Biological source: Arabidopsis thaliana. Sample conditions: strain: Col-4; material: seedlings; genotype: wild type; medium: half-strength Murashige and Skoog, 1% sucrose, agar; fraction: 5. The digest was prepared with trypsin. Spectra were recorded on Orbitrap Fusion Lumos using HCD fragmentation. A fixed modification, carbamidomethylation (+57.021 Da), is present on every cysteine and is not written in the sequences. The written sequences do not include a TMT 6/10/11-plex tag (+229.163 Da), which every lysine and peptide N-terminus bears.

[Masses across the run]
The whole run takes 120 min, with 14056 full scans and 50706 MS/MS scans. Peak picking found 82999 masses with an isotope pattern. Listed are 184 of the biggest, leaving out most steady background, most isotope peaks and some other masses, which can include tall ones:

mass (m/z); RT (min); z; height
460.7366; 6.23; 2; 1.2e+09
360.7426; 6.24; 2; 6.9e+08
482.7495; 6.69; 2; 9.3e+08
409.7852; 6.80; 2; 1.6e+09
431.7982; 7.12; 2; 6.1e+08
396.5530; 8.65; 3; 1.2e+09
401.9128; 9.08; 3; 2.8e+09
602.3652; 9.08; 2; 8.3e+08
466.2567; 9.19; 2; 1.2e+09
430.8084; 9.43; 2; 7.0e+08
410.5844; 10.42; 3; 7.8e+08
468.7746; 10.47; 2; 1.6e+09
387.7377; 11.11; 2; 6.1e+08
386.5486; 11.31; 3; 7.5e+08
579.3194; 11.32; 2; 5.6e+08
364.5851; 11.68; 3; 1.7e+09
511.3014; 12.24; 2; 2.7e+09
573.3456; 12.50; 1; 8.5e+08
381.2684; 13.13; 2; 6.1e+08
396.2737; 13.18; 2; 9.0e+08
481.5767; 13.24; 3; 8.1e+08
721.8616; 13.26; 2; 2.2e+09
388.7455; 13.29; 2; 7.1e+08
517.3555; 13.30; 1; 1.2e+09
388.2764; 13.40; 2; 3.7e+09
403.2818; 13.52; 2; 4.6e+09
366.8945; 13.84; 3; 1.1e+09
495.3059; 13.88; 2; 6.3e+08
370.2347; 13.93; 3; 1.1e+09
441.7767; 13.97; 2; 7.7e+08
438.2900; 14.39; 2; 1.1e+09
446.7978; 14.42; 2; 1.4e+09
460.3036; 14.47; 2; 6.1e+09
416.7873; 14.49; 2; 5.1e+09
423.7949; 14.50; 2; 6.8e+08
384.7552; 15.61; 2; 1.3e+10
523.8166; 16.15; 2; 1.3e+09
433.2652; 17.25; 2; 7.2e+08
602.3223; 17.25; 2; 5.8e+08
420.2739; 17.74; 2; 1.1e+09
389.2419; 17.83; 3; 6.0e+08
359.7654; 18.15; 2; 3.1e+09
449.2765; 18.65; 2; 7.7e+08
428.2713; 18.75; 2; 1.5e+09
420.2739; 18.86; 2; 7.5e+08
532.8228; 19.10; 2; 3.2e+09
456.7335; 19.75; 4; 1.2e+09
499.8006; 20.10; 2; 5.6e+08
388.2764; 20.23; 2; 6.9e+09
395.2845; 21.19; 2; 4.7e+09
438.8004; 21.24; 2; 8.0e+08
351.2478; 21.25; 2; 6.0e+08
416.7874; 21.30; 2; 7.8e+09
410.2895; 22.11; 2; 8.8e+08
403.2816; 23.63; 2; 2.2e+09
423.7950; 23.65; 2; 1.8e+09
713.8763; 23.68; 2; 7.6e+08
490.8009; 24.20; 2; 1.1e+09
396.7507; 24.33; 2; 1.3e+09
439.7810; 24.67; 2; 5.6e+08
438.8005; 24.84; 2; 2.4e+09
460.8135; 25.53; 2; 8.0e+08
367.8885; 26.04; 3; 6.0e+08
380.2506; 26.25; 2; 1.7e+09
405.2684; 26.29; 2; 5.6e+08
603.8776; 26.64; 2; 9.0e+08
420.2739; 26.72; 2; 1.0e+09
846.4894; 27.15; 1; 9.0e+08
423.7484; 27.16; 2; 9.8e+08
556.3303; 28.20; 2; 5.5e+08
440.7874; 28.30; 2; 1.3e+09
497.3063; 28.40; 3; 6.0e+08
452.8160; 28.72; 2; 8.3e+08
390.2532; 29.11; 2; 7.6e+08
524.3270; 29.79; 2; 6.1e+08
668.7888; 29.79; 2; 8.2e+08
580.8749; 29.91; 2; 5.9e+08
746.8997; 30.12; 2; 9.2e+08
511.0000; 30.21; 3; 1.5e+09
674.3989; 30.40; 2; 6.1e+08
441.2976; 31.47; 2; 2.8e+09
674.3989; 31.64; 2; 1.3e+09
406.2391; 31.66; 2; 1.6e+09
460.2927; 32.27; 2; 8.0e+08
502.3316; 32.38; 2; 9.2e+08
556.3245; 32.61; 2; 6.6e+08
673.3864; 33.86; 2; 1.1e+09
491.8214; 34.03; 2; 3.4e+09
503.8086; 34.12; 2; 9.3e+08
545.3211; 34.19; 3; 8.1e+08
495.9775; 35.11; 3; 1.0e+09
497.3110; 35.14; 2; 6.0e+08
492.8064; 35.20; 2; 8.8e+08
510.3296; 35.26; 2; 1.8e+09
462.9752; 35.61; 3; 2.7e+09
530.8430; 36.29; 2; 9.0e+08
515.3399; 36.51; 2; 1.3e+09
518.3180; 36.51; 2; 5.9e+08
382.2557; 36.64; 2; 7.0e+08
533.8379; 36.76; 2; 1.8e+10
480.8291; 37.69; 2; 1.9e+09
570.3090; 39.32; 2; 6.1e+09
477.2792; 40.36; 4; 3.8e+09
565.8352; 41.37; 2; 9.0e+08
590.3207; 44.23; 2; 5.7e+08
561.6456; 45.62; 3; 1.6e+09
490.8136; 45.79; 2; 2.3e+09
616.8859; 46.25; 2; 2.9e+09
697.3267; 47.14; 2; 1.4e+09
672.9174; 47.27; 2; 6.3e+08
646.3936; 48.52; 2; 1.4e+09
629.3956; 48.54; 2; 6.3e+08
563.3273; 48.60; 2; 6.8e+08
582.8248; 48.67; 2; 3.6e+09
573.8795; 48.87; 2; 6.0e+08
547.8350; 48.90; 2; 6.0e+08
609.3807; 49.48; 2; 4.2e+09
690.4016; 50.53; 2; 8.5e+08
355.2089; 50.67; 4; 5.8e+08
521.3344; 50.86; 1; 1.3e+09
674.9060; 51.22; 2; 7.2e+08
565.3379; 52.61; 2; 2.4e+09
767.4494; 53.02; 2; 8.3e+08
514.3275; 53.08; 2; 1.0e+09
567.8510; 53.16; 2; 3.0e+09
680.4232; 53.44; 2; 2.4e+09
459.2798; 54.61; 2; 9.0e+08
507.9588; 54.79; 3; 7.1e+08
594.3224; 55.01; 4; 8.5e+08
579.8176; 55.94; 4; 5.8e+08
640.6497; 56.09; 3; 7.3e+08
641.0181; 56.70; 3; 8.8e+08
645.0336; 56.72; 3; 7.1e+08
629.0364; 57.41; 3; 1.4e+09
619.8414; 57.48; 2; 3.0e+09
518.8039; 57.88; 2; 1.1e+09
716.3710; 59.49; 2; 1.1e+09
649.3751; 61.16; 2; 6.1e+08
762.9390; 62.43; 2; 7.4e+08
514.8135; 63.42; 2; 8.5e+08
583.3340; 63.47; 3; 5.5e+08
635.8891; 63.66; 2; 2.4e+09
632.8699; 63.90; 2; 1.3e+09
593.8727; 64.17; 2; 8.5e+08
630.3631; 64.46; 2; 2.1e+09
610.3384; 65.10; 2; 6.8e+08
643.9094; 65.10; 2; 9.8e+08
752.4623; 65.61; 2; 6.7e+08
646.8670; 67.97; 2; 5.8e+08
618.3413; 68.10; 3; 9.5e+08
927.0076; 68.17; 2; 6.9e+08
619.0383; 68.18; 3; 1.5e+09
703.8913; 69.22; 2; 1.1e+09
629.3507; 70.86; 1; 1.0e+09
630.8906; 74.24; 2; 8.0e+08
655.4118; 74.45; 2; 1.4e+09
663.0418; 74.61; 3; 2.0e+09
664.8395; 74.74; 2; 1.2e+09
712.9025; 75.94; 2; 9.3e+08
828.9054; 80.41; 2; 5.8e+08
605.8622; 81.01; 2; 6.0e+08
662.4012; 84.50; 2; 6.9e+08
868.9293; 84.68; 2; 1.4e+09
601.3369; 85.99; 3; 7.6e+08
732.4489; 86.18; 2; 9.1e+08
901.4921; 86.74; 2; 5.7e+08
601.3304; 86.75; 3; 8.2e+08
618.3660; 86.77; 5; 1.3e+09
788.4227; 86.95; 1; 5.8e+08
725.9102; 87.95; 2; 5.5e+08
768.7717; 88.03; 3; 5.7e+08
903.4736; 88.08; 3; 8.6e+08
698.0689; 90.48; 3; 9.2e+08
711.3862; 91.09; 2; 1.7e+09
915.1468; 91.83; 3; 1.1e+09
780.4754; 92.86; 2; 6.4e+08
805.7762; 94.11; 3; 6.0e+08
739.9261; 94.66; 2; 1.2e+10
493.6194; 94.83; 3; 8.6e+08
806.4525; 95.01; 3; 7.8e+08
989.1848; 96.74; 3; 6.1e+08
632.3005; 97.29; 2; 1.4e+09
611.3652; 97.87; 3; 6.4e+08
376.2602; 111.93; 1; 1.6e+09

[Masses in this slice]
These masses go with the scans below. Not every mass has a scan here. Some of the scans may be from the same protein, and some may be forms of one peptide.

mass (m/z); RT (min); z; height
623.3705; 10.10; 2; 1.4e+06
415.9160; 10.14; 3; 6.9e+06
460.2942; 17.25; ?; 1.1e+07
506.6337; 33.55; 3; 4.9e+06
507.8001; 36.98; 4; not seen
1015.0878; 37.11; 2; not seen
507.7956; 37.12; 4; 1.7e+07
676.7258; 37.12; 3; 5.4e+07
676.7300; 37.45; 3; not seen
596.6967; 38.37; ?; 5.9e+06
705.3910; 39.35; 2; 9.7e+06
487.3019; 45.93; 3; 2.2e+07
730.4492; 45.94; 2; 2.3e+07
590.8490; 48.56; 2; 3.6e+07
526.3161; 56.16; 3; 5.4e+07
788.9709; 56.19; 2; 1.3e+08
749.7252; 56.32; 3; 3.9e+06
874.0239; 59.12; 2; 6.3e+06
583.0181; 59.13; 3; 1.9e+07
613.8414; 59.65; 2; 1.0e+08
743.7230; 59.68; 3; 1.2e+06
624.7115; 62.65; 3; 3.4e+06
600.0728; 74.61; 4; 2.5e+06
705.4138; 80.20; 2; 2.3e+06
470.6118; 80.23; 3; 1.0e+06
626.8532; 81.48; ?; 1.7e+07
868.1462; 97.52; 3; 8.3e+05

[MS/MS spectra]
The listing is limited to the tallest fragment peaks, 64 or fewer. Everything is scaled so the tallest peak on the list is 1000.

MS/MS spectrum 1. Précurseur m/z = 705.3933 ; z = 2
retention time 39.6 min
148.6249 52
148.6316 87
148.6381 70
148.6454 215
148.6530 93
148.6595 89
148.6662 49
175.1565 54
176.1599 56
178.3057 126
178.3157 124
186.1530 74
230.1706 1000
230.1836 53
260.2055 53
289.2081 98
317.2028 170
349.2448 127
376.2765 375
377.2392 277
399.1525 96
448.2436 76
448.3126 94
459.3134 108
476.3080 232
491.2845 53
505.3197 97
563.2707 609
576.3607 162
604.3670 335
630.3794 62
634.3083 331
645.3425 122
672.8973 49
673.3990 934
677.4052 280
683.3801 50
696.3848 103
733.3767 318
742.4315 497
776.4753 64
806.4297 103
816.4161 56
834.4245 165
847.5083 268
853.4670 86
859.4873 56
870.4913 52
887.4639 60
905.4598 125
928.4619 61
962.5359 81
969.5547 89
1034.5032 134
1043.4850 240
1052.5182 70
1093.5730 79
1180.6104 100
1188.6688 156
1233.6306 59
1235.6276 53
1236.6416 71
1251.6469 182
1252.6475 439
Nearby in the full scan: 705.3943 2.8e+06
Candidate sequences: not identified

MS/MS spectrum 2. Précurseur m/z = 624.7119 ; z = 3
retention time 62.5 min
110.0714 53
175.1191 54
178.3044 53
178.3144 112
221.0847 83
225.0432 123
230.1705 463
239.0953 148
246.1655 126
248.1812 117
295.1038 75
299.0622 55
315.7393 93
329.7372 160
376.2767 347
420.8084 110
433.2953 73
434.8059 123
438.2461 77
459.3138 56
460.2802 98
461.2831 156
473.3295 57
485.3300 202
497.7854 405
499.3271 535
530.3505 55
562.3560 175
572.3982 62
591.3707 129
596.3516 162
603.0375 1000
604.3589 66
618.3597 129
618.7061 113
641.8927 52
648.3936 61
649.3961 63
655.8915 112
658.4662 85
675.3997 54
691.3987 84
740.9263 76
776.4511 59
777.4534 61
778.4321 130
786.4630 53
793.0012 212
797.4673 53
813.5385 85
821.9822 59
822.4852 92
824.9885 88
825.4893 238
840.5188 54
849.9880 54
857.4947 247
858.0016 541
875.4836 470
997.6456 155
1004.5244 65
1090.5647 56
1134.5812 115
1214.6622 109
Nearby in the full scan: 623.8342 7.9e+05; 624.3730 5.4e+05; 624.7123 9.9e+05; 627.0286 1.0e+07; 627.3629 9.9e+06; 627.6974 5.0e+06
Candidate sequences:
1. AKPLEPSEWK, probability 99%
Explained peaks:
b5 2+: 499.3271
y5: 875.4836
tag ion: 230.1705
y1: 376.2767
y2: 562.3560
b2 2+: 329.7372
b5: 997.6456
y4: 778.4321
b7 2+: 591.3707
b4 2+: 434.8059
precursor-H2O 3+: 618.7061
b8 2+: 655.8915
y8: 1214.6622
b2: 658.4662
y3: 691.3987
y5 2+: 438.2461
y6: 1004.5244
y9-H2O 2+: 777.4534
y9 2+: 786.4630

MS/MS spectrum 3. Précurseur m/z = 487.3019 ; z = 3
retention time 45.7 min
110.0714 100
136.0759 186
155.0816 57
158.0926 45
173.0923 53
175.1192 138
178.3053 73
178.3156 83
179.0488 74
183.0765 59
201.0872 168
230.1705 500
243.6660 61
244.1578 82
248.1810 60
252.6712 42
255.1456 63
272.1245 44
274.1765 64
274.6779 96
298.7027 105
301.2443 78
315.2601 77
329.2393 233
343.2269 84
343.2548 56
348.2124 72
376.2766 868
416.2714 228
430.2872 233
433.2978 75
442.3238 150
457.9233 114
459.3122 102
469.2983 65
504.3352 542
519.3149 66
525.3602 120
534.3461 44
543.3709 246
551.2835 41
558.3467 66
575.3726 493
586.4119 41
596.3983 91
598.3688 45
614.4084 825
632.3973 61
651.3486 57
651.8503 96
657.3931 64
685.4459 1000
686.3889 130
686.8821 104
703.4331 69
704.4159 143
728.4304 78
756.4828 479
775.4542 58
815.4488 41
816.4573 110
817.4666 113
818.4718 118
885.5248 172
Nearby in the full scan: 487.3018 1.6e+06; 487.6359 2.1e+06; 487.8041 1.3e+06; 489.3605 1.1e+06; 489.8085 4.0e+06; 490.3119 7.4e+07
Candidate sequences:
1. VITAAAEAQK, probability 99%
Explained peaks:
b5: 685.4459
y1: 376.2766
b4: 614.4084
y2: 504.3352
tag ion: 230.1705
y3: 575.3726
b6: 756.4828
b3: 543.3709
b1: 329.2393
b7: 885.5248
int. AE: 201.0872
b2: 442.3238
y4: 704.4159
b3-H2O: 525.3602
b4-H2O: 596.3983
y2-NH3 2+: 244.1578
a1: 301.2443
y3-NH3: 558.3467
int. AE-H2O: 183.0765
y5: 775.4542
int. TA-H2O: 155.0816
int. TA: 173.0923
int. AAE: 272.1245
y2 2+: 252.6712
a4: 586.4119

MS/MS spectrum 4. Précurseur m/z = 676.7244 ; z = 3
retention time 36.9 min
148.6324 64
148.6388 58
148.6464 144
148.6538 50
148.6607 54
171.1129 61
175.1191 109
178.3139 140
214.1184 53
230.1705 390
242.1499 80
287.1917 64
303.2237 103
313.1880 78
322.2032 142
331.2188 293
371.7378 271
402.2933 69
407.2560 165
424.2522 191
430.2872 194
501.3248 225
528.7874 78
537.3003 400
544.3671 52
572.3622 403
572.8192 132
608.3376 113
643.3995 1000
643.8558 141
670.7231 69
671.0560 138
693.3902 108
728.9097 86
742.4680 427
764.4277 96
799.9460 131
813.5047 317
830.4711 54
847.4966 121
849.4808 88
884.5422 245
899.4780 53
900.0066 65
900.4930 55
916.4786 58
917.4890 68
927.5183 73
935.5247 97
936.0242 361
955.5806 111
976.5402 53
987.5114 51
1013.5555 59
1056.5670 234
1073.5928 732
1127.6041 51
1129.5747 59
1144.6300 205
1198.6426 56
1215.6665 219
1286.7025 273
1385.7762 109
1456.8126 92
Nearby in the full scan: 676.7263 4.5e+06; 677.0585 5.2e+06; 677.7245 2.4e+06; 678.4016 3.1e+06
Candidate sequences:
1. TVAAAVAAAPENSNKR, probability 99%
Explained peaks:
b5: 643.3995
y7: 1073.5928
b6: 742.4680
b4: 572.3622
y7 2+: 537.3003
tag ion: 230.1705
b7: 813.5047
b1: 331.2188
y10: 1286.7025
b8: 884.5422
y7-NH3: 1056.5670
b3: 501.3248
y9: 1215.6665
y8: 1144.6300
b2: 430.2872
y5 2+: 424.2522
y10 2+: 643.8558
precursor-NH3 3+: 671.0560
y8 2+: 572.8192
y14 2+: 799.9460
y5: 847.4966
y9 2+: 608.3376
b9: 955.5806
y1: 175.1191
y11: 1385.7762
y11 2+: 693.3902
a1: 303.2237
y13 2+: 764.4277
y12: 1456.8126
y15 2+: 849.4808
y12 2+: 728.9097
int. VAA: 242.1499
y7-NH3 2+: 528.7874
int. VAAA: 313.1880
precursor-H2O 3+: 670.7231
a2: 402.2933
int. VA: 171.1129
y9-NH3: 1198.6426
y5-NH3: 830.4711
int. AAA: 214.1184
y6: 976.5402
int. PENSNK: 899.4780
a4: 544.3671
y8-NH3: 1127.6041

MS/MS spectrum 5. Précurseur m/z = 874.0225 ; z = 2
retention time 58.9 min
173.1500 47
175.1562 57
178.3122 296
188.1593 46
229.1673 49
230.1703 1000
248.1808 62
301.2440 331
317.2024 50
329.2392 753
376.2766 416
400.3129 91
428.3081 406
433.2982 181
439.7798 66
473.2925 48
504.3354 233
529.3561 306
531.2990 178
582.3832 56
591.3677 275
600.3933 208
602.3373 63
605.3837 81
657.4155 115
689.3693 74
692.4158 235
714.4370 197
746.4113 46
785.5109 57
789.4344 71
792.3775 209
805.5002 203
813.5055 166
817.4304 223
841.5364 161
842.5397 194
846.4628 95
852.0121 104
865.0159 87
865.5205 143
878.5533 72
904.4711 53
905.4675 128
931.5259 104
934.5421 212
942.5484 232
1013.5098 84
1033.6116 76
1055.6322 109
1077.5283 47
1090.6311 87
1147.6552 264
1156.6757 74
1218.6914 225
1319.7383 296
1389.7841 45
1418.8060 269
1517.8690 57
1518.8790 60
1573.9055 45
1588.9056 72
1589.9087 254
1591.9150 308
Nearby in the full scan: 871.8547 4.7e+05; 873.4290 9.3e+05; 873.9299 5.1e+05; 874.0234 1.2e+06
Candidate sequences:
1. VVTAGGVELTSQK, probability 99%
Explained peaks:
tag ion: 230.1703
b1: 329.2392
y1: 376.2766
b2: 428.3081
a1: 301.2440
b3: 529.3561
y11: 1319.7383
y3: 591.3677
y12: 1418.8060
y9: 1147.6552
y4: 692.4158
y2: 504.3354
b8: 942.5484
y10: 1218.6914
y6: 934.5421
b4: 600.3933
y5: 805.5002
b6: 714.4370
b7: 813.5055
precursor-H2O 2+ 13C: 865.5205
b5: 657.4155
b9: 1055.6322
a2: 400.3129
precursor-H2O 2+: 865.0159
y8: 1090.6311
y7: 1033.6116
b10: 1156.6757
a7: 785.5109
b4-H2O: 582.3832

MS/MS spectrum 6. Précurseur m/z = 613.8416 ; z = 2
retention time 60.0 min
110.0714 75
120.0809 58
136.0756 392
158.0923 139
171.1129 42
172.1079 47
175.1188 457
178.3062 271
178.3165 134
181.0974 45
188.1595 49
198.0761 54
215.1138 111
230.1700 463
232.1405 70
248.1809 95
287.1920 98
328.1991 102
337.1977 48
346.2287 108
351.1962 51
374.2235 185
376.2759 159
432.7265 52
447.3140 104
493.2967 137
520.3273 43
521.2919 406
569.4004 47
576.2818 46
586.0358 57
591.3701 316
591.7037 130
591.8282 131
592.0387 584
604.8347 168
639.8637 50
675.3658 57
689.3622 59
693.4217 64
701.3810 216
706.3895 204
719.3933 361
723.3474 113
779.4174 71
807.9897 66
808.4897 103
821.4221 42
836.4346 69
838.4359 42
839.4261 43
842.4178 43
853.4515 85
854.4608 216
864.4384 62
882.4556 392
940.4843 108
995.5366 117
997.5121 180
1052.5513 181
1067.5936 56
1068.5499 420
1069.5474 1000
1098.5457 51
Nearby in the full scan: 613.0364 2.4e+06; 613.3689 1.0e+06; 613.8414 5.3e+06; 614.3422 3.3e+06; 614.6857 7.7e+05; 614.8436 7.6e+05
Candidate sequences:
1. GSFPTYLGR, probability 99%
Explained peaks:
tag ion: 230.1700
y1: 175.1188
b3: 521.2919
b6: 882.4556
Y immonium: 136.0756
b5: 719.3933
b5-H2O: 701.3810
a6: 854.4608
y6: 706.3895
b2: 374.2235
b8: 1052.5513
precursor-H2O 2+: 604.8347
y1-NH3: 158.0923
a3: 493.2967
b7: 995.5366
y2-NH3: 215.1138
y8: 940.4843
a2: 346.2287
y3-NH3: 328.1991
b1: 287.1920
y7: 853.4515
y2: 232.1405
y7-NH3: 836.4346
b6-H2O: 864.4384
y6-NH3: 689.3622
F immonium: 120.0809
int. LG: 171.1129

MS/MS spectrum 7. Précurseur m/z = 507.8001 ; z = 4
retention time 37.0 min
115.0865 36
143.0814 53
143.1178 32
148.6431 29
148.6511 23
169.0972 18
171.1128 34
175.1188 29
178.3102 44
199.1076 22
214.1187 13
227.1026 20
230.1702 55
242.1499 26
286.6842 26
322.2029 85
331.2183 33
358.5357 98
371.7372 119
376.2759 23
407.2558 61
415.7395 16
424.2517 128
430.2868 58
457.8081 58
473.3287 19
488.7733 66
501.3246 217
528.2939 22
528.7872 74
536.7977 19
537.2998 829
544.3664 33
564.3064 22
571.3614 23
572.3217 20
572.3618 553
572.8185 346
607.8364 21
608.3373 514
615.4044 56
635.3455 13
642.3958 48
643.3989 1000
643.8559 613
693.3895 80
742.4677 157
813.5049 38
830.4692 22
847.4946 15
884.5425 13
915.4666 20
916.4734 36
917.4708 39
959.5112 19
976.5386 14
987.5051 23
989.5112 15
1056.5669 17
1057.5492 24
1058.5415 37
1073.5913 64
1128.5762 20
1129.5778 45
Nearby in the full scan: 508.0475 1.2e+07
Same neutral mass as scan 4, in a different charge state and at about the same time. Recurring here: that scan's y5 2+, y6, y7, y7 2+, y8 2+, y9 2+, y10 2+ and y11 2+.
Candidate sequences:
1. TVAAAVAAAPENSNKR, probability 90%
Explained peaks:
b5: 643.3989
y7 2+: 537.2998
y10 2+: 643.8559
b4: 572.3618
y9 2+: 608.3373
y8 2+: 572.8185
b3: 501.3246
b6: 742.4677
y5 2+: 424.2517
y7 3+: 358.5357
y11 2+: 693.3895
y7-NH3 2+: 528.7872
y6 2+: 488.7733
y7: 1073.5913
b2: 430.2868
a5: 615.4044
tag ion: 230.1702
int. AA: 143.0814
b7: 813.5049
int. AA-CO: 115.0865
int. VA: 171.1128
b1: 331.2183
a4: 544.3664
int. VA-CO: 143.1178
y1: 175.1188
int. VAA: 242.1499
int. PE-CO: 199.1076
y5-NH3: 830.4692
y7-H2O 2+: 528.2939
y8-NH3 2+: 564.3064
int. PE: 227.1026
y6-NH3: 959.5112
a3: 473.3287
int. AP: 169.0972
y7-NH3: 1056.5669
y5-NH3 2+: 415.7395
y5: 847.4946
y6: 976.5386
y10-NH3 2+: 635.3455
int. AAA: 214.1187
b8: 884.5425

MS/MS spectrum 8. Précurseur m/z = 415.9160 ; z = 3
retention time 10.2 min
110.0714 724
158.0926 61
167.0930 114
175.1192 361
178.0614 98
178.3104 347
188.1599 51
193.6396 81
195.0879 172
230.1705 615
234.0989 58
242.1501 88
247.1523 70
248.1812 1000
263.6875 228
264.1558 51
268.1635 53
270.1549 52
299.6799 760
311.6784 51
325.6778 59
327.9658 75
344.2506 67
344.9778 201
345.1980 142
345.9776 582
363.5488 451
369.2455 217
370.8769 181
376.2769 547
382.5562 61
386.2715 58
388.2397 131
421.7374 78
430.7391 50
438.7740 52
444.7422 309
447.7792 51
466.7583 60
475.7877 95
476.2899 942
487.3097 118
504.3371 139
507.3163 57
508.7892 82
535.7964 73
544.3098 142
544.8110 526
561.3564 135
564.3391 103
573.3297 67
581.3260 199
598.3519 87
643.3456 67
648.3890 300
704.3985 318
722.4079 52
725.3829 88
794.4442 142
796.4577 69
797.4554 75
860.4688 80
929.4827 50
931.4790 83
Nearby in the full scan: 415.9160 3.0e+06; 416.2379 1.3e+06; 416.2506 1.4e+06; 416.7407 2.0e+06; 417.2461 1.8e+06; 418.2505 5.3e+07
Candidate sequences:
1. RPN[+0.9840]SGQK, probability 98%
Explained peaks:
b3 2+: 299.6799
tag ion: 230.1705
y1: 376.2769
y4: 648.3890
b3-NH3: 581.3260
y2: 504.3371
y3: 561.3564
y2-NH3: 487.3097
b5-NH3: 725.3829
b3: 598.3519
b1 2+: 193.6396
y6: 860.4688
y6-H2O 2+: 421.7374
b1: 386.2715
y6 2+: 430.7391

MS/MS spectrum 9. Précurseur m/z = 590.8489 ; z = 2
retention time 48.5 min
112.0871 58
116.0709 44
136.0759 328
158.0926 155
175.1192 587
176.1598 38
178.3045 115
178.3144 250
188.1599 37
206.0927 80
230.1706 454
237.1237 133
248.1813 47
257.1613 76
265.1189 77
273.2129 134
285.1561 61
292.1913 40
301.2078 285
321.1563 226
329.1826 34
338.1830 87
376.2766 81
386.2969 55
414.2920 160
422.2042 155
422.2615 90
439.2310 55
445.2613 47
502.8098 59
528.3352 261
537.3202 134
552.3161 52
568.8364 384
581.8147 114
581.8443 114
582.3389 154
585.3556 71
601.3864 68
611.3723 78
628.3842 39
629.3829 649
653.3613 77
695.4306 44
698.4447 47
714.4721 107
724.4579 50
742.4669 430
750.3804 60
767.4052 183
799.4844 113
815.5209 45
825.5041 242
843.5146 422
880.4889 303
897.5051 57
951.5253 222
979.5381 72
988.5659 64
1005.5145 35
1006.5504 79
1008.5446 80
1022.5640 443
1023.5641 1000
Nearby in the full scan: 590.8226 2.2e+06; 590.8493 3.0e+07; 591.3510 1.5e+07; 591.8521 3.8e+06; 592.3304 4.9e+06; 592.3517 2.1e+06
Candidate sequences:
1. ALNTLTYR, probability 99%
Explained peaks:
b4: 629.3829
y1: 175.1192
tag ion: 230.1706
b5: 742.4669
b6: 843.5146
Y immonium: 136.0759
y7: 880.4889
b1: 301.2078
b3: 528.3352
b6-H2O: 825.5041
y2-NH3: 321.1563
y6: 767.4052
b2: 414.2920
y1-NH3: 158.0926
y3-NH3: 422.2042
precursor-NH3 2+: 582.3389
a1: 273.2129
int. TY-CO: 237.1237
precursor-H2O 2+: 581.8443
a5: 714.4721
y2: 338.1830
b4-H2O: 611.3723
int. TY: 265.1189
y5: 653.3613
a4: 601.3864
b7-H2O: 988.5659
y6-NH3: 750.3804
R-NH3 immonium: 112.0871
a2: 386.2969
y3: 439.2310
y4: 552.3161
b5-H2O: 724.4579
a6: 815.5209
int. LNT: 329.1826

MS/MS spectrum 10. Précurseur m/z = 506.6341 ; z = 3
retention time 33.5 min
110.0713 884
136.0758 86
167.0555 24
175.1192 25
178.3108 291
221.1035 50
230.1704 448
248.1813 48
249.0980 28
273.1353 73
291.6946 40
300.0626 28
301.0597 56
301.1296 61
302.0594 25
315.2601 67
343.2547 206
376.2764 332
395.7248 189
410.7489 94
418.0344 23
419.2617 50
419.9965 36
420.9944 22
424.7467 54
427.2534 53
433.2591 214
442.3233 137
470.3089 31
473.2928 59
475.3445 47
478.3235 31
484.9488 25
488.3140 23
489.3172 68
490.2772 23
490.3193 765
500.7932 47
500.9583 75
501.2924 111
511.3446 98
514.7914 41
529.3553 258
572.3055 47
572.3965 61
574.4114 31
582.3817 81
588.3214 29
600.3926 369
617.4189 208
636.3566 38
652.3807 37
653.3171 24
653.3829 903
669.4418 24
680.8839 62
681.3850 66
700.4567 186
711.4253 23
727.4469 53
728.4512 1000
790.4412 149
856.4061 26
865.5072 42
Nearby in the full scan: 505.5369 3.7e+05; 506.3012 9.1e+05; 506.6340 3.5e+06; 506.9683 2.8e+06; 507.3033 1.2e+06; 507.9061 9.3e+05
Candidate sequences:
1. LVSAQHYNK, probability 99%
Explained peaks:
b5: 728.4512
y3: 653.3829
H immonium: 110.0713
y2: 490.3193
tag ion: 230.1704
b4: 600.3926
y1: 376.2764
b3: 529.3553
b6 2+: 433.2591
b1: 343.2547
y4 2+: 395.7248
a5: 700.4567
y4: 790.4412
b2: 442.3233
precursor-NH3 3+ 13C: 501.2924
b3-H2O: 511.3446
Y immonium: 136.0758
b4-H2O: 582.3817
precursor-NH3 3+: 500.9583
int. HY-CO: 273.1353
a1: 315.2601
a4: 572.3965
int. HY: 301.1296
y2-NH3: 473.2928
b6-NH3 2+: 424.7467
b6: 865.5072
b7 2+: 514.7914
y3-NH3: 636.3566
y8 2+: 588.3214
b5-NH3: 711.4253

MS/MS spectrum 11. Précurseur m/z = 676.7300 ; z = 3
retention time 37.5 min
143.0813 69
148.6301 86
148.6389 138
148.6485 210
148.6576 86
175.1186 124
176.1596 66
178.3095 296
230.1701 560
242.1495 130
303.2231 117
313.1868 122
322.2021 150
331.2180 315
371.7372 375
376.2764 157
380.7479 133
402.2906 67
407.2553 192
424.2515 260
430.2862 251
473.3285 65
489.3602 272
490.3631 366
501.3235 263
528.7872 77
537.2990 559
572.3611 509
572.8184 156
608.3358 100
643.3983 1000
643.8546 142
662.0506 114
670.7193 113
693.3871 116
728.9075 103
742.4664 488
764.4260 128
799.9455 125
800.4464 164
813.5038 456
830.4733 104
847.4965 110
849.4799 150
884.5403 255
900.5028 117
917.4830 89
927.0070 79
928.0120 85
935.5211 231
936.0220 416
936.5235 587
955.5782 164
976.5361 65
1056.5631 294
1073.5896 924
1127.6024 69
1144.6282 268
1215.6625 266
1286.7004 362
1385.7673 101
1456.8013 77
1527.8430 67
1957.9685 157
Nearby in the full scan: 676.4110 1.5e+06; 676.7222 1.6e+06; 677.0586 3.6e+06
Same neutral mass as scan 7, in a different charge state and at about the same time. Recurring here: that scan's y5 2+, y6, y7, y7 2+, y8 2+, y9 2+, y10 2+ and y11 2+.
Candidate sequences:
1. TVAAAVAAAPENSNKR, probability 90%
Explained peaks:
b5: 643.3983
y7: 1073.5896
tag ion: 230.1701
y7 2+: 537.2990
b4: 572.3611
b6: 742.4664
b7: 813.5038
y10: 1286.7004
b1: 331.2180
y7-NH3: 1056.5631
y8: 1144.6282
y9: 1215.6625
b3: 501.3235
y5 2+: 424.2515
b8: 884.5403
b2: 430.2862
b9: 955.5782
y14 2+ 13C: 800.4464
y8 2+: 572.8184
y15 2+: 849.4799
y10 2+: 643.8546
int. VAA: 242.1495
y13 2+: 764.4260
y14 2+: 799.9455
y1: 175.1186
int. VAAA: 313.1868
a1: 303.2231
y11 2+: 693.3871
precursor-H2O 3+: 670.7193
y5: 847.4965
y5-NH3: 830.4733
y12 2+: 728.9075
y11: 1385.7673
y9 2+: 608.3358
y7-NH3 2+: 528.7872
y12: 1456.8013
y8-NH3: 1127.6024
int. AA: 143.0813
y13: 1527.8430
a2: 402.2906
a3: 473.3285
y6: 976.5361

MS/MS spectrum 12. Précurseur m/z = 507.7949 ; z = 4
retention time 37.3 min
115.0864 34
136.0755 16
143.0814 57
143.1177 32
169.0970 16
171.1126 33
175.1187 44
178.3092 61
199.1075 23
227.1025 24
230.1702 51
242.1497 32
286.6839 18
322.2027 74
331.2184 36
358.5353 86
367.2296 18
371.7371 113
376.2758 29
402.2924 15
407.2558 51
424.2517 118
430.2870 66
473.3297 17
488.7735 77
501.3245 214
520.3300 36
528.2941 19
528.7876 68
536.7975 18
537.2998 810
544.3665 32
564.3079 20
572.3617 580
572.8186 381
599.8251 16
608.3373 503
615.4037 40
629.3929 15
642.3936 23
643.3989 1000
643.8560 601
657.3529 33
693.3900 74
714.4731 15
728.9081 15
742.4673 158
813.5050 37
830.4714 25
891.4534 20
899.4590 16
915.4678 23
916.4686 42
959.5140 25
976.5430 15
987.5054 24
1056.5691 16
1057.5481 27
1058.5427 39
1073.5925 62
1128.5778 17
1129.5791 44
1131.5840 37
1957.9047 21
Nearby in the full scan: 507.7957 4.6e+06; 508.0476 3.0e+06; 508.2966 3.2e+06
Same neutral mass as scan 4, in a different charge state and at about the same time. The peaks in common include that scan's y6, y7, y7 2+, y8 2+, y9 2+, y10 2+, y11 2+ and y12 2+.
Candidate sequences:
1. TVAAAVAAAPENSNKR, probability 99%
Explained peaks:
b5: 643.3989
y7 2+: 537.2998
y10 2+: 643.8560
b4: 572.3617
y9 2+: 608.3373
y8 2+: 572.8186
b3: 501.3245
b6: 742.4673
y5 2+: 424.2517
y7 3+: 358.5353
y6 2+: 488.7735
y11 2+: 693.3900
y7-NH3 2+: 528.7876
b2: 430.2870
y7: 1073.5925
int. AA: 143.0814
tag ion: 230.1702
y1: 175.1187
a5: 615.4037
b7: 813.5050
b1: 331.2184
int. AA-CO: 115.0864
int. VA: 171.1126
a4: 544.3665
int. VAA: 242.1497
int. VA-CO: 143.1177
y6-NH3: 959.5140
y5-NH3: 830.4714
int. PE: 227.1025
int. PE-CO: 199.1075
y8-NH3 2+: 564.3079
y7-H2O 2+: 528.2941
y4 2+: 367.2296
a3: 473.3297
int. AP: 169.0970
y9-NH3 2+: 599.8251
y7-NH3: 1056.5691
y6: 976.5430
a2: 402.2924
a6: 714.4731
y3-NH3: 629.3929
y12 2+: 728.9081

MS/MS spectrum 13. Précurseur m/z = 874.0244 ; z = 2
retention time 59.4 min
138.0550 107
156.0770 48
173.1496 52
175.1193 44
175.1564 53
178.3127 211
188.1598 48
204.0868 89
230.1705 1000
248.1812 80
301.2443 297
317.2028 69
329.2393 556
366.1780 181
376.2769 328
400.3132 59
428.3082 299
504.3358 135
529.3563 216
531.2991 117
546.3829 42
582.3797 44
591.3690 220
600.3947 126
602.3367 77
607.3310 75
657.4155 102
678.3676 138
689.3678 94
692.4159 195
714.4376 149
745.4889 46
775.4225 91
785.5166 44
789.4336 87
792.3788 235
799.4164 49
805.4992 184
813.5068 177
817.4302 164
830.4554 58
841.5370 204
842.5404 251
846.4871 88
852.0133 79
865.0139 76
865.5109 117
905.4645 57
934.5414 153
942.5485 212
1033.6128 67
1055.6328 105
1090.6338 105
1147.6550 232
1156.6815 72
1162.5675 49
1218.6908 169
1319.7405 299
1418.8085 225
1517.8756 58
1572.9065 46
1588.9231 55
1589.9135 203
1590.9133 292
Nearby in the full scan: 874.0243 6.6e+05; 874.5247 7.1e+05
Same precursor as scan 5. Shared peaks include scan 5's y5, y6, y7, y8, y9, y10, y11 and y12.
Candidate sequences:
1. VVTAGGVELTSQK, probability 99%
Explained peaks:
tag ion: 230.1705
b1: 329.2393
y1: 376.2769
b2: 428.3082
y11: 1319.7405
a1: 301.2443
y9: 1147.6550
y12: 1418.8085
y3: 591.3690
b3: 529.3563
b8: 942.5485
y4: 692.4159
y5: 805.4992
b7: 813.5068
y10: 1218.6908
y6: 934.5414
b6: 714.4376
y2: 504.3358
b4: 600.3947
precursor-NH3 2+: 865.5109
b9: 1055.6328
y8: 1090.6338
b5: 657.4155
precursor-H2O 2+: 865.0139
b10: 1156.6815
y7: 1033.6128
a2: 400.3132
b4-H2O: 582.3797

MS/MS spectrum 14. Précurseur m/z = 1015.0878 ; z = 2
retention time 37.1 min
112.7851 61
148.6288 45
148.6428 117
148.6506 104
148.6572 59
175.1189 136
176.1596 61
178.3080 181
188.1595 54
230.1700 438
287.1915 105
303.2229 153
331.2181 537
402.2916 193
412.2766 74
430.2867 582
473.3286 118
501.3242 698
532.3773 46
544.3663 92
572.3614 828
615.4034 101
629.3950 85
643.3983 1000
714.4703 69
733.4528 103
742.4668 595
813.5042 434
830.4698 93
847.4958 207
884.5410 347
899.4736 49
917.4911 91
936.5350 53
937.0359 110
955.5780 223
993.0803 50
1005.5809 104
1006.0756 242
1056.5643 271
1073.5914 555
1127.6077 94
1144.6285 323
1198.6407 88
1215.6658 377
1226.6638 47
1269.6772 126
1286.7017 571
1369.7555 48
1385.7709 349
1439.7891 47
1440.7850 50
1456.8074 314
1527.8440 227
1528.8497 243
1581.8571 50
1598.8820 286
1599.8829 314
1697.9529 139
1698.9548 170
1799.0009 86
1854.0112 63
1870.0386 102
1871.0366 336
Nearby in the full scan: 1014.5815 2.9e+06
Candidate sequences:
1. TVAAAVAAAPENSNKR selected as M+1, probability 99%
Explained peaks:
b5: 643.3983
b4: 572.3614
b3: 501.3242
b6: 742.4668
b2: 430.2867
y10: 1286.7017
y7: 1073.5914
b1: 331.2181
tag ion: 230.1700
b7: 813.5042
y9: 1215.6658
y11: 1385.7709
b8: 884.5410
y8: 1144.6285
y12: 1456.8074
y14 13C: 1599.8829
y14: 1598.8820
y7-NH3: 1056.5643
y13 13C: 1528.8497
precursor-NH3 2+: 1006.0756
y13: 1527.8440
b9: 955.5780
y5: 847.4958
a2: 402.2916
y15 13C: 1698.9548
a1: 303.2229
y15: 1697.9529
y1: 175.1189
y10-NH3: 1269.6772
a3: 473.3286
precursor-H2O 2+: 1005.5809
y4: 733.4528
a5: 615.4034
y8-NH3: 1127.6077
y5-NH3: 830.4698
a4: 544.3663
y9-NH3: 1198.6407
y3-NH3: 629.3950
b2-H2O: 412.2766
a6: 714.4703
y12-NH3 13C: 1440.7850
y14-NH3: 1581.8571
int. PENSNK: 899.4736
y12-NH3: 1439.7891
y2: 532.3773

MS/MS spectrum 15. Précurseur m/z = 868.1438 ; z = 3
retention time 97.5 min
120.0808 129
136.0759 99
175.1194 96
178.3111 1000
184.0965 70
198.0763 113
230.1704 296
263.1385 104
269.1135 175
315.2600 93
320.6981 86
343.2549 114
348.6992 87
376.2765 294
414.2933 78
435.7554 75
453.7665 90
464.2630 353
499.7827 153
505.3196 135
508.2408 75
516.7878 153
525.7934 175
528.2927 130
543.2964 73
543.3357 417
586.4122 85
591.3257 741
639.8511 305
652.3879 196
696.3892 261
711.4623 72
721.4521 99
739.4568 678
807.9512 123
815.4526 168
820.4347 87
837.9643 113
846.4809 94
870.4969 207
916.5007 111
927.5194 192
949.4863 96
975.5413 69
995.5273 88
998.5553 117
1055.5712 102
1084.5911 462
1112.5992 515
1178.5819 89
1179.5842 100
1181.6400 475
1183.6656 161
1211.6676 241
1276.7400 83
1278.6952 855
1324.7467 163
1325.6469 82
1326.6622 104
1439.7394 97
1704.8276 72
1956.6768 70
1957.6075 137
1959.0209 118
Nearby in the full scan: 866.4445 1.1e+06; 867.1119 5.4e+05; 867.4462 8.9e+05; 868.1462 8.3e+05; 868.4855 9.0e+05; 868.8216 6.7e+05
Candidate sequences:
1. VHTEPLSGLIFTQESLITACR selected as M+1, probability 70%
Explained peaks:
tag ion: 230.1704
b4: 696.3892
b8 2+: 525.7934
b8-H2O 2+: 516.7878
F immonium: 120.0808
y10 13C: 1179.5842
y1: 175.1194
y8: 949.4863
b6 2+: 453.7665
y10: 1178.5819
b4 2+: 348.6992
y7: 820.4347
b10: 1276.7400
y11: 1325.6469
b7-H2O: 975.5413

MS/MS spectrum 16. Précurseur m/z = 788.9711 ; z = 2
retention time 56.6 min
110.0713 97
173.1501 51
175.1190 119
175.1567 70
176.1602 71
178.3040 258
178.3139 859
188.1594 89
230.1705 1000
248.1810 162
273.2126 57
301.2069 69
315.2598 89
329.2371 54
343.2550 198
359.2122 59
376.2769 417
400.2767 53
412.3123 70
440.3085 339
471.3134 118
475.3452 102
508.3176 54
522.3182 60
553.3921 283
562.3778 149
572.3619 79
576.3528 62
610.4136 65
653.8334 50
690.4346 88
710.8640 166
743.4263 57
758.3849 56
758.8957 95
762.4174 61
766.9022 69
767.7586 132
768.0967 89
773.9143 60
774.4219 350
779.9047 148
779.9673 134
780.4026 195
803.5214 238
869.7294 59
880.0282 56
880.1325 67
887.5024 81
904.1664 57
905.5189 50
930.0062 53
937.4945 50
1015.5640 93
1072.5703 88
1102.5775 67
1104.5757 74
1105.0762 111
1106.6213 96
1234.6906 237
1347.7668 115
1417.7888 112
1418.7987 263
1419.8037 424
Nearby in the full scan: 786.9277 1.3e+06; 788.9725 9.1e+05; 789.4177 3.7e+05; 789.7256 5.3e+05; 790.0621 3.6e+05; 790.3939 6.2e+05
Candidate sequences:
1. IGATSDLQSVK, probability 99%
Explained peaks:
tag ion: 230.1705
y1: 376.2769
b6: 774.4219
y5: 803.5214
y10: 1234.6906
b1: 343.2550
y3: 562.3778
precursor-H2O 2+: 779.9673
b3: 471.3134
y2: 475.3452
y8: 1106.6213
b8: 1015.5640
a1: 315.2598
y4: 690.4346
b7: 887.5024
b4: 572.3619
b2: 400.2767

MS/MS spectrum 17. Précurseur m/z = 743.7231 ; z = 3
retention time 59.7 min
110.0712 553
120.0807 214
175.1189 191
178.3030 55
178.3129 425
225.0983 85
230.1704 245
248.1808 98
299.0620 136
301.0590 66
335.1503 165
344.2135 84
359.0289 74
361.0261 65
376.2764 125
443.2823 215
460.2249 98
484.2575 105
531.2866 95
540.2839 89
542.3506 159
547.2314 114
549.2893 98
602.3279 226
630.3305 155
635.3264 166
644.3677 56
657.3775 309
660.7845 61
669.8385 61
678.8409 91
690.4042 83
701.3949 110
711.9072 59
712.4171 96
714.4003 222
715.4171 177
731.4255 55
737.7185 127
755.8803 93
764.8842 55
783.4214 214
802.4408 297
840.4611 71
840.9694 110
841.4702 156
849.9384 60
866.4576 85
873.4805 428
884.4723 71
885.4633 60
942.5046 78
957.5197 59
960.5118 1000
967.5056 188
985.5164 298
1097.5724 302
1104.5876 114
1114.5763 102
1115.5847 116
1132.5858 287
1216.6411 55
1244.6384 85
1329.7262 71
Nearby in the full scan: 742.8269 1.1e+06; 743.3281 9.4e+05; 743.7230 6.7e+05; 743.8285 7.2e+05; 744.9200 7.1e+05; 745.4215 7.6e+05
Candidate sequences:
1. NVVDGS[-18.0106]TTFHSATVAAVGER, probability 70%
2. NVVDGST[-18.0106]TFHSATVAAVGER, probability 20%
Explained peaks, taking the likeliest candidate:
y10: 960.5118
H immonium: 110.0712
y9: 873.4805
b4: 657.3775
y11: 1097.5724
b8: 985.5164
y8: 802.4408
b9: 1132.5858
tag ion: 230.1704
y6: 602.3279
b5: 714.4003
b2: 443.2823
b6: 783.4214
F immonium: 120.0807
y1: 175.1189
b8-H2O: 967.5056
b10 2+: 635.3264
b3: 542.3506
precursor-H2O 3+: 737.7185
b9-H2O 13C: 1115.5847
a9: 1104.5876
y7: 701.3949
b9-H2O: 1114.5763
y11 2+: 549.2893
y5: 531.2866
b13-H2O 2+: 755.8803
b11 2+: 678.8409
y11-H2O 2+: 540.2839
y12: 1244.6384
int. HS: 225.0983
b7-H2O: 866.4576
b1: 344.2135
y10-H2O: 942.5046
b7: 884.4723
b11-H2O 2+: 669.8385
b16 2+: 885.4633
b15 2+: 849.9384
a8: 957.5197
b13 2+: 764.8842

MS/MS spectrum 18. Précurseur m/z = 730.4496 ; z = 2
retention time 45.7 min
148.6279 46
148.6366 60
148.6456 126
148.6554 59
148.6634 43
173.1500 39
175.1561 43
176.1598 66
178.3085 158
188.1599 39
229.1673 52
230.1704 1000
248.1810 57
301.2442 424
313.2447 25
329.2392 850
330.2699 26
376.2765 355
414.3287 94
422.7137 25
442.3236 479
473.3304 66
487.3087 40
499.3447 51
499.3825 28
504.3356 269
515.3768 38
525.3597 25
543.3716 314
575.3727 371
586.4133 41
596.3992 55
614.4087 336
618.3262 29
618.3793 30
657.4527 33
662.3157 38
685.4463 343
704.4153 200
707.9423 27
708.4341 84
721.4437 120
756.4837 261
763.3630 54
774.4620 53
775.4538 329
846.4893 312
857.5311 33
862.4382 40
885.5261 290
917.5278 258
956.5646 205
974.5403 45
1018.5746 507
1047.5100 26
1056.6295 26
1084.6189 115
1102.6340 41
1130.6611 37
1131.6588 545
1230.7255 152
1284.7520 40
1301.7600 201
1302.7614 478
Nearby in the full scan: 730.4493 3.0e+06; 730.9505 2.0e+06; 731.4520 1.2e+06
Same neutral mass as scan 3, at another charge and at about the same time. Recurring here: that scan's b5, b6, b7, y1, y2, y3, y4 and y5.
Candidate sequences:
1. VITAAAEAQK, probability 99%
Explained peaks:
tag ion: 230.1704
b1: 329.2392
y9: 1131.6588
y8: 1018.5746
b2: 442.3236
a1: 301.2442
y3: 575.3727
y1: 376.2765
b5: 685.4463
b4: 614.4087
y5: 775.4538
b3: 543.3716
y6: 846.4893
b7: 885.5261
y2: 504.3356
b6: 756.4837
y7: 917.5278
b8: 956.5646
y4: 704.4153
precursor-H2O 2+: 721.4437
b9: 1084.6189
a2: 414.3287
b4-H2O: 596.3992
a4: 586.4133
y2-NH3: 487.3087
a3: 515.3768
a7: 857.5311
a5: 657.4527
a9: 1056.6295
b3-H2O: 525.3597

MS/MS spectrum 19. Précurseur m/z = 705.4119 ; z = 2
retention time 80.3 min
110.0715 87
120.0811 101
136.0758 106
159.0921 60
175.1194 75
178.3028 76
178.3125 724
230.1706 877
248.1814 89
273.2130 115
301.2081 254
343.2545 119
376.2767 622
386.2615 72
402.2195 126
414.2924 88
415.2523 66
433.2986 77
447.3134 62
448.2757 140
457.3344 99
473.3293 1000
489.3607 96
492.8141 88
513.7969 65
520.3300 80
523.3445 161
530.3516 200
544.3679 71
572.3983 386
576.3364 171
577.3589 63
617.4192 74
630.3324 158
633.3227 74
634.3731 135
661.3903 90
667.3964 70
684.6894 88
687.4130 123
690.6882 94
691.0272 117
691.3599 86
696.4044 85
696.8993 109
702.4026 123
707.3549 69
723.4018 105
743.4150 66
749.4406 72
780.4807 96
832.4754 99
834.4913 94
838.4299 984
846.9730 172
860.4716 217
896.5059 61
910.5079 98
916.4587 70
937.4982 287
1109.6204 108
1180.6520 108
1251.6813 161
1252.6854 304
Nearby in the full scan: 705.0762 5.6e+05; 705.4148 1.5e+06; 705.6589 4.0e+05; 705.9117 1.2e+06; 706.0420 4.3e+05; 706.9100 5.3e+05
Candidate sequences:
1. AFQFDVPK, probability 99%
Explained peaks:
y2: 473.3293
b5: 838.4299
tag ion: 230.1706
y1: 376.2767
y3: 572.3983
b6: 937.4982
b1: 301.2081
b3: 576.3364
b2: 448.2757
a1: 273.2130
precursor-NH3 2+: 696.8993
y7: 1109.6204
b4: 723.4018
F immonium: 120.0811
y5: 834.4913
precursor-H2O 2+: 696.4044

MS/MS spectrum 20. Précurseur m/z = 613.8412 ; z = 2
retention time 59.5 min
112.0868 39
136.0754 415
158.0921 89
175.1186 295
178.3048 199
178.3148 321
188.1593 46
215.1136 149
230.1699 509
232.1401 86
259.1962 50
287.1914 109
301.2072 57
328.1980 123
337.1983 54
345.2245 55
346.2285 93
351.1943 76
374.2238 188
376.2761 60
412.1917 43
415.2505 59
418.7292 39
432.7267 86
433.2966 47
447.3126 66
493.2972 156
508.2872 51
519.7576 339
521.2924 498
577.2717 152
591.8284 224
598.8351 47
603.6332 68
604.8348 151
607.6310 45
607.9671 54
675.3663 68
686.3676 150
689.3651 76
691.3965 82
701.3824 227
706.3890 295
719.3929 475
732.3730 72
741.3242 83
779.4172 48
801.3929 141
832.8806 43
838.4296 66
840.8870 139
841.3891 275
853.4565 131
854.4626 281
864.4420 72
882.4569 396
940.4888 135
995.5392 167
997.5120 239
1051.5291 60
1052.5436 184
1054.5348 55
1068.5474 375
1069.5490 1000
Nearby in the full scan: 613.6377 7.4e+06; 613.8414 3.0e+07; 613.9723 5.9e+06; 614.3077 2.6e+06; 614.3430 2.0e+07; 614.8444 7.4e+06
Same precursor as scan 6. Recurring here: that scan's b5, b6, b7, y1, y2, y6, y7 and y8.
Candidate sequences:
1. GSFPTYLGR, probability 99%
Explained peaks:
tag ion: 230.1699
b3: 521.2924
b5: 719.3929
Y immonium: 136.0754
b6: 882.4569
y1: 175.1186
y6: 706.3890
a6: 854.4626
b5-H2O: 701.3824
b2: 374.2238
b7: 995.5392
a3: 493.2972
precursor-H2O 2+: 604.8348
y2-NH3: 215.1136
y8: 940.4888
y7: 853.4565
y3-NH3: 328.1980
b1: 287.1914
a2: 346.2285
y1-NH3: 158.0921
y2: 232.1401
a5: 691.3965
y6-NH3: 689.3651
b6-H2O: 864.4420
y3: 345.2245
y4: 508.2872
a1: 259.1962
R-NH3 immonium: 112.0868

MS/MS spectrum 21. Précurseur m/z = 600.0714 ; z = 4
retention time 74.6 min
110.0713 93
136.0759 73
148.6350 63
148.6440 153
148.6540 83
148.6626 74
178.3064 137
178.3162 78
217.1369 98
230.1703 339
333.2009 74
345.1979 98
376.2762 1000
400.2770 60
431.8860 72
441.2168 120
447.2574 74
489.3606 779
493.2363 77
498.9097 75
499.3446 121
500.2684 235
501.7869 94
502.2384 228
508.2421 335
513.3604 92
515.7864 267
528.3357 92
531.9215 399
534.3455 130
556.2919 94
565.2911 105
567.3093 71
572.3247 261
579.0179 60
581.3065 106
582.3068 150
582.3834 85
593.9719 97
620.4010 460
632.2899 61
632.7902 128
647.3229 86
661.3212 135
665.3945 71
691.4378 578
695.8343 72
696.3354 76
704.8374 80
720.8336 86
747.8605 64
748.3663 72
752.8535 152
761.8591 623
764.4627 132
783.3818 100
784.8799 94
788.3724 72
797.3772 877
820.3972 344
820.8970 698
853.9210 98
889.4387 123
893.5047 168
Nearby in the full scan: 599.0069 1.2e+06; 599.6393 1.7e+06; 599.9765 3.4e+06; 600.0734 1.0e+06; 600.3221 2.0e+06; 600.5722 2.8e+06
Candidate sequences:
1. GQIHVEHMCSNALAMIK, probability 99%
Explained peaks:
y1: 376.2762
b12 2+: 797.3772
y2: 489.3606
b11 2+: 761.8591
y4: 691.4378
y3: 620.4010
b12 3+: 531.9215
tag ion: 230.1703
b11 3+: 508.2421
b7 2+: 515.7864
b6: 893.5047
b11-H2O 2+: 752.8535
b9 2+: 661.3212
b5: 764.4627
b14 2+: 889.4387
b9 3+: 441.2168
b8 2+: 581.3065
b13 2+: 853.9210
H immonium: 110.0713
b3: 528.3357
b10 2+: 704.8374
b10-H2O 2+ 13C: 696.3354
b6 2+: 447.2574
b4 2+: 333.2009
b10-H2O 2+: 695.8343
b12-H2O 2+: 788.3724
b4: 665.3945

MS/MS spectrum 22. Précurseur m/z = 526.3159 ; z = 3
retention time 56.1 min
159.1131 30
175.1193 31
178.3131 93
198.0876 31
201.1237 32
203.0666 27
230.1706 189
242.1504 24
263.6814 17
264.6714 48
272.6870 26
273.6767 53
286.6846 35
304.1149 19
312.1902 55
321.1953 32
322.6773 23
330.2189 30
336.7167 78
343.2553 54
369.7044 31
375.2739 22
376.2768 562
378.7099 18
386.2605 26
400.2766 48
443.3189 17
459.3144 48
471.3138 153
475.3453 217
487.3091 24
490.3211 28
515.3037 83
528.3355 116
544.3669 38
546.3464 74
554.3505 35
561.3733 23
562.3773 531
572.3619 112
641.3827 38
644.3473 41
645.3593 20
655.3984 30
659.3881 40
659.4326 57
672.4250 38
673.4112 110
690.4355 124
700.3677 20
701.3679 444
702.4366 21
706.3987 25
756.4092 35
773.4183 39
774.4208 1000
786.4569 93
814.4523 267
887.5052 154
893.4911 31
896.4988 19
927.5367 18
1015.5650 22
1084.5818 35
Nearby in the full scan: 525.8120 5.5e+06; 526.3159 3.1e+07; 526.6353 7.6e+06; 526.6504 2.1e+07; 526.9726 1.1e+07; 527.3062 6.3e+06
Same neutral mass as scan 16, in a different charge state and at about the same time. The peaks in common include scan 16's b4, b6, b7, b8, y1, y2, y3 and y4.
Candidate sequences:
1. IGATSDLQSVK, probability 99%
Explained peaks:
b6: 774.4208
y1: 376.2768
y3: 562.3773
y2: 475.3453
tag ion: 230.1706
b7: 887.5052
b3: 471.3138
y4: 690.4355
b4: 572.3619
y4-NH3: 673.4112
y4-H2O 2+: 336.7167
b1: 343.2553
b2: 400.2766
b5: 659.3881
y3-H2O: 544.3669
y4-H2O: 672.4250
b5-H2O: 641.3827
b4-H2O: 554.3505
b9-H2O: 1084.5818
b6-H2O: 756.4092
int. SD: 203.0666
y3-H2O 2+: 272.6870
int. LQ: 242.1504
b8: 1015.5650
int. TSD: 304.1149
a3: 443.3189

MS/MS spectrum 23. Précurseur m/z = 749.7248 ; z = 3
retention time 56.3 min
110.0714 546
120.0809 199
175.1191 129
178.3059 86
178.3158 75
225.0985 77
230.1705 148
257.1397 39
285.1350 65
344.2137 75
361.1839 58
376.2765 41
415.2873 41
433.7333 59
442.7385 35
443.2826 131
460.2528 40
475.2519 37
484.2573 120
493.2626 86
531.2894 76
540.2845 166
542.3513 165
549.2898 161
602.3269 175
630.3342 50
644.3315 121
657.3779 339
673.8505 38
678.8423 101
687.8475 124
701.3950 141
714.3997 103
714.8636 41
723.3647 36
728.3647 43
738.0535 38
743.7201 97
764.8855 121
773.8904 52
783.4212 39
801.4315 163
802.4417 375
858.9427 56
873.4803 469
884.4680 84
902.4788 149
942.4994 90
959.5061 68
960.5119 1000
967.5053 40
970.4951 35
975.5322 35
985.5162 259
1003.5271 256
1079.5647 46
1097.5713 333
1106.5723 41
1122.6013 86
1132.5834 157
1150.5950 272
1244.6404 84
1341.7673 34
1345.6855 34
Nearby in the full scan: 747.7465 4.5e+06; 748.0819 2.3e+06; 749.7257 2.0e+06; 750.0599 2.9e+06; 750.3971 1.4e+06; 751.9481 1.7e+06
Candidate sequences:
1. NVVDGSTTFHSATVAAVGER, probability 99%
Explained peaks:
y10: 960.5119
H immonium: 110.0714
y9: 873.4803
y8: 802.4417
b4: 657.3779
y11: 1097.5713
b9: 1150.5950
b8-H2O: 985.5162
b8: 1003.5271
F immonium: 120.0809
y6: 602.3269
y11-H2O 2+: 540.2845
b3: 542.3513
b6: 801.4315
y11 2+: 549.2898
b9-H2O: 1132.5834
b7: 902.4788
tag ion: 230.1705
y7: 701.3950
b2: 443.2826
y1: 175.1191
b11 2+: 687.8475
b13-H2O 2+: 764.8855
b10 2+: 644.3315
b5: 714.3997
b11-H2O 2+: 678.8423
precursor-H2O 3+: 743.7201
y10-H2O: 942.4994
a9: 1122.6013
b7-H2O: 884.4680
y12: 1244.6404
int. HS: 225.0985
y5: 531.2894
b1: 344.2137
int. FH: 285.1350
y3: 361.1839
b15 2+: 858.9427
b13 2+: 773.8904
y11-H2O: 1079.5647
a2: 415.2873
y4: 460.2528
y5-H2O 2+: 257.1397
b6-H2O: 783.4212
b12 2+: 723.3647
a8: 975.5322
y13: 1345.6855

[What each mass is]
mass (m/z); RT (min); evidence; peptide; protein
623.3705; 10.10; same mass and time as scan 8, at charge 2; RPN[+0.9840]SGQK; PME3 (or a close relative)
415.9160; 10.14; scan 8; RPN[+0.9840]SGQK; PME3 (or a close relative)
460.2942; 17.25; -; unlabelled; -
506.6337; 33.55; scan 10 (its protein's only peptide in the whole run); LVSAQHYNK; Transducin/WD40 repeat-like superfamily protein (F4IQ10) (rests on one peptide)
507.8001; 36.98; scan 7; TVAAAVAAAPENSNKR; PME3
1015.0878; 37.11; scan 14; TVAAAVAAAPENSNKR selected as M+1; PME3
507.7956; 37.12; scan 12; TVAAAVAAAPENSNKR; PME3
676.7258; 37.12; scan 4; TVAAAVAAAPENSNKR; PME3
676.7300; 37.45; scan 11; TVAAAVAAAPENSNKR; PME3
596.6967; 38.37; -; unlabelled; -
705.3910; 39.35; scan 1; unlabelled; -
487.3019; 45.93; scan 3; VITAAAEAQK; PME3
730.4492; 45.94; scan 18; VITAAAEAQK; PME3
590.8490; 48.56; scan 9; ALNTLTYR; PME3
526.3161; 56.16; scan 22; IGATSDLQSVK; PME3
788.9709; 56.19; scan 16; IGATSDLQSVK; PME3
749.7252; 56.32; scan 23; NVVDGSTTFHSATVAAVGER; PME3 (or a close relative)
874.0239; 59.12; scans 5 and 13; VVTAGGVELTSQK; PME3
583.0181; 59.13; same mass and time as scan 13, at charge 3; VVTAGGVELTSQK; PME3
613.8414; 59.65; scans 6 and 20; GSFPTYLGR; PME3
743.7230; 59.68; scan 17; NVVDGS[-18.0106]TTFHSATVAAVGER (site uncertain); PME3 (or a close relative)
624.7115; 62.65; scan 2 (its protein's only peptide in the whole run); AKPLEPSEWK; STR8 (rests on one peptide)
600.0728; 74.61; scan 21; GQIHVEHMCSNALAMIK; PME3
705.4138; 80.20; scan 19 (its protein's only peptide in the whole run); AFQFDVPK; SBP3 (rests on one peptide)
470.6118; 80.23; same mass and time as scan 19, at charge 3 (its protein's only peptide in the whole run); AFQFDVPK; SBP3 (rests on one peptide)
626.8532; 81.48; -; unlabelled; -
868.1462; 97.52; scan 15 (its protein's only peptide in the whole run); VHTEPLSGLIFTQESLITACR selected as M+1 (uncertain); Transducin/WD40 repeat-like superfamily protein (F4IQ10), if the peptide is right (rests on one peptide)

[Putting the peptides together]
- Scans 3, 4, 5, 6, 7, 8, 9, 11, 12, 13, 14, 16, 17, 18, 20, 21, 22 and 23: 9 peptides of Pectinesterase/pectinesterase inhibitor 3 (PME3, O49006). These scans cover residues 76-88, 198-214, 294-309, 349-368, 449-455, 479-498, 530-537 and 559-568 of its 592 residues. 2 of the peptides could also come from a close relative.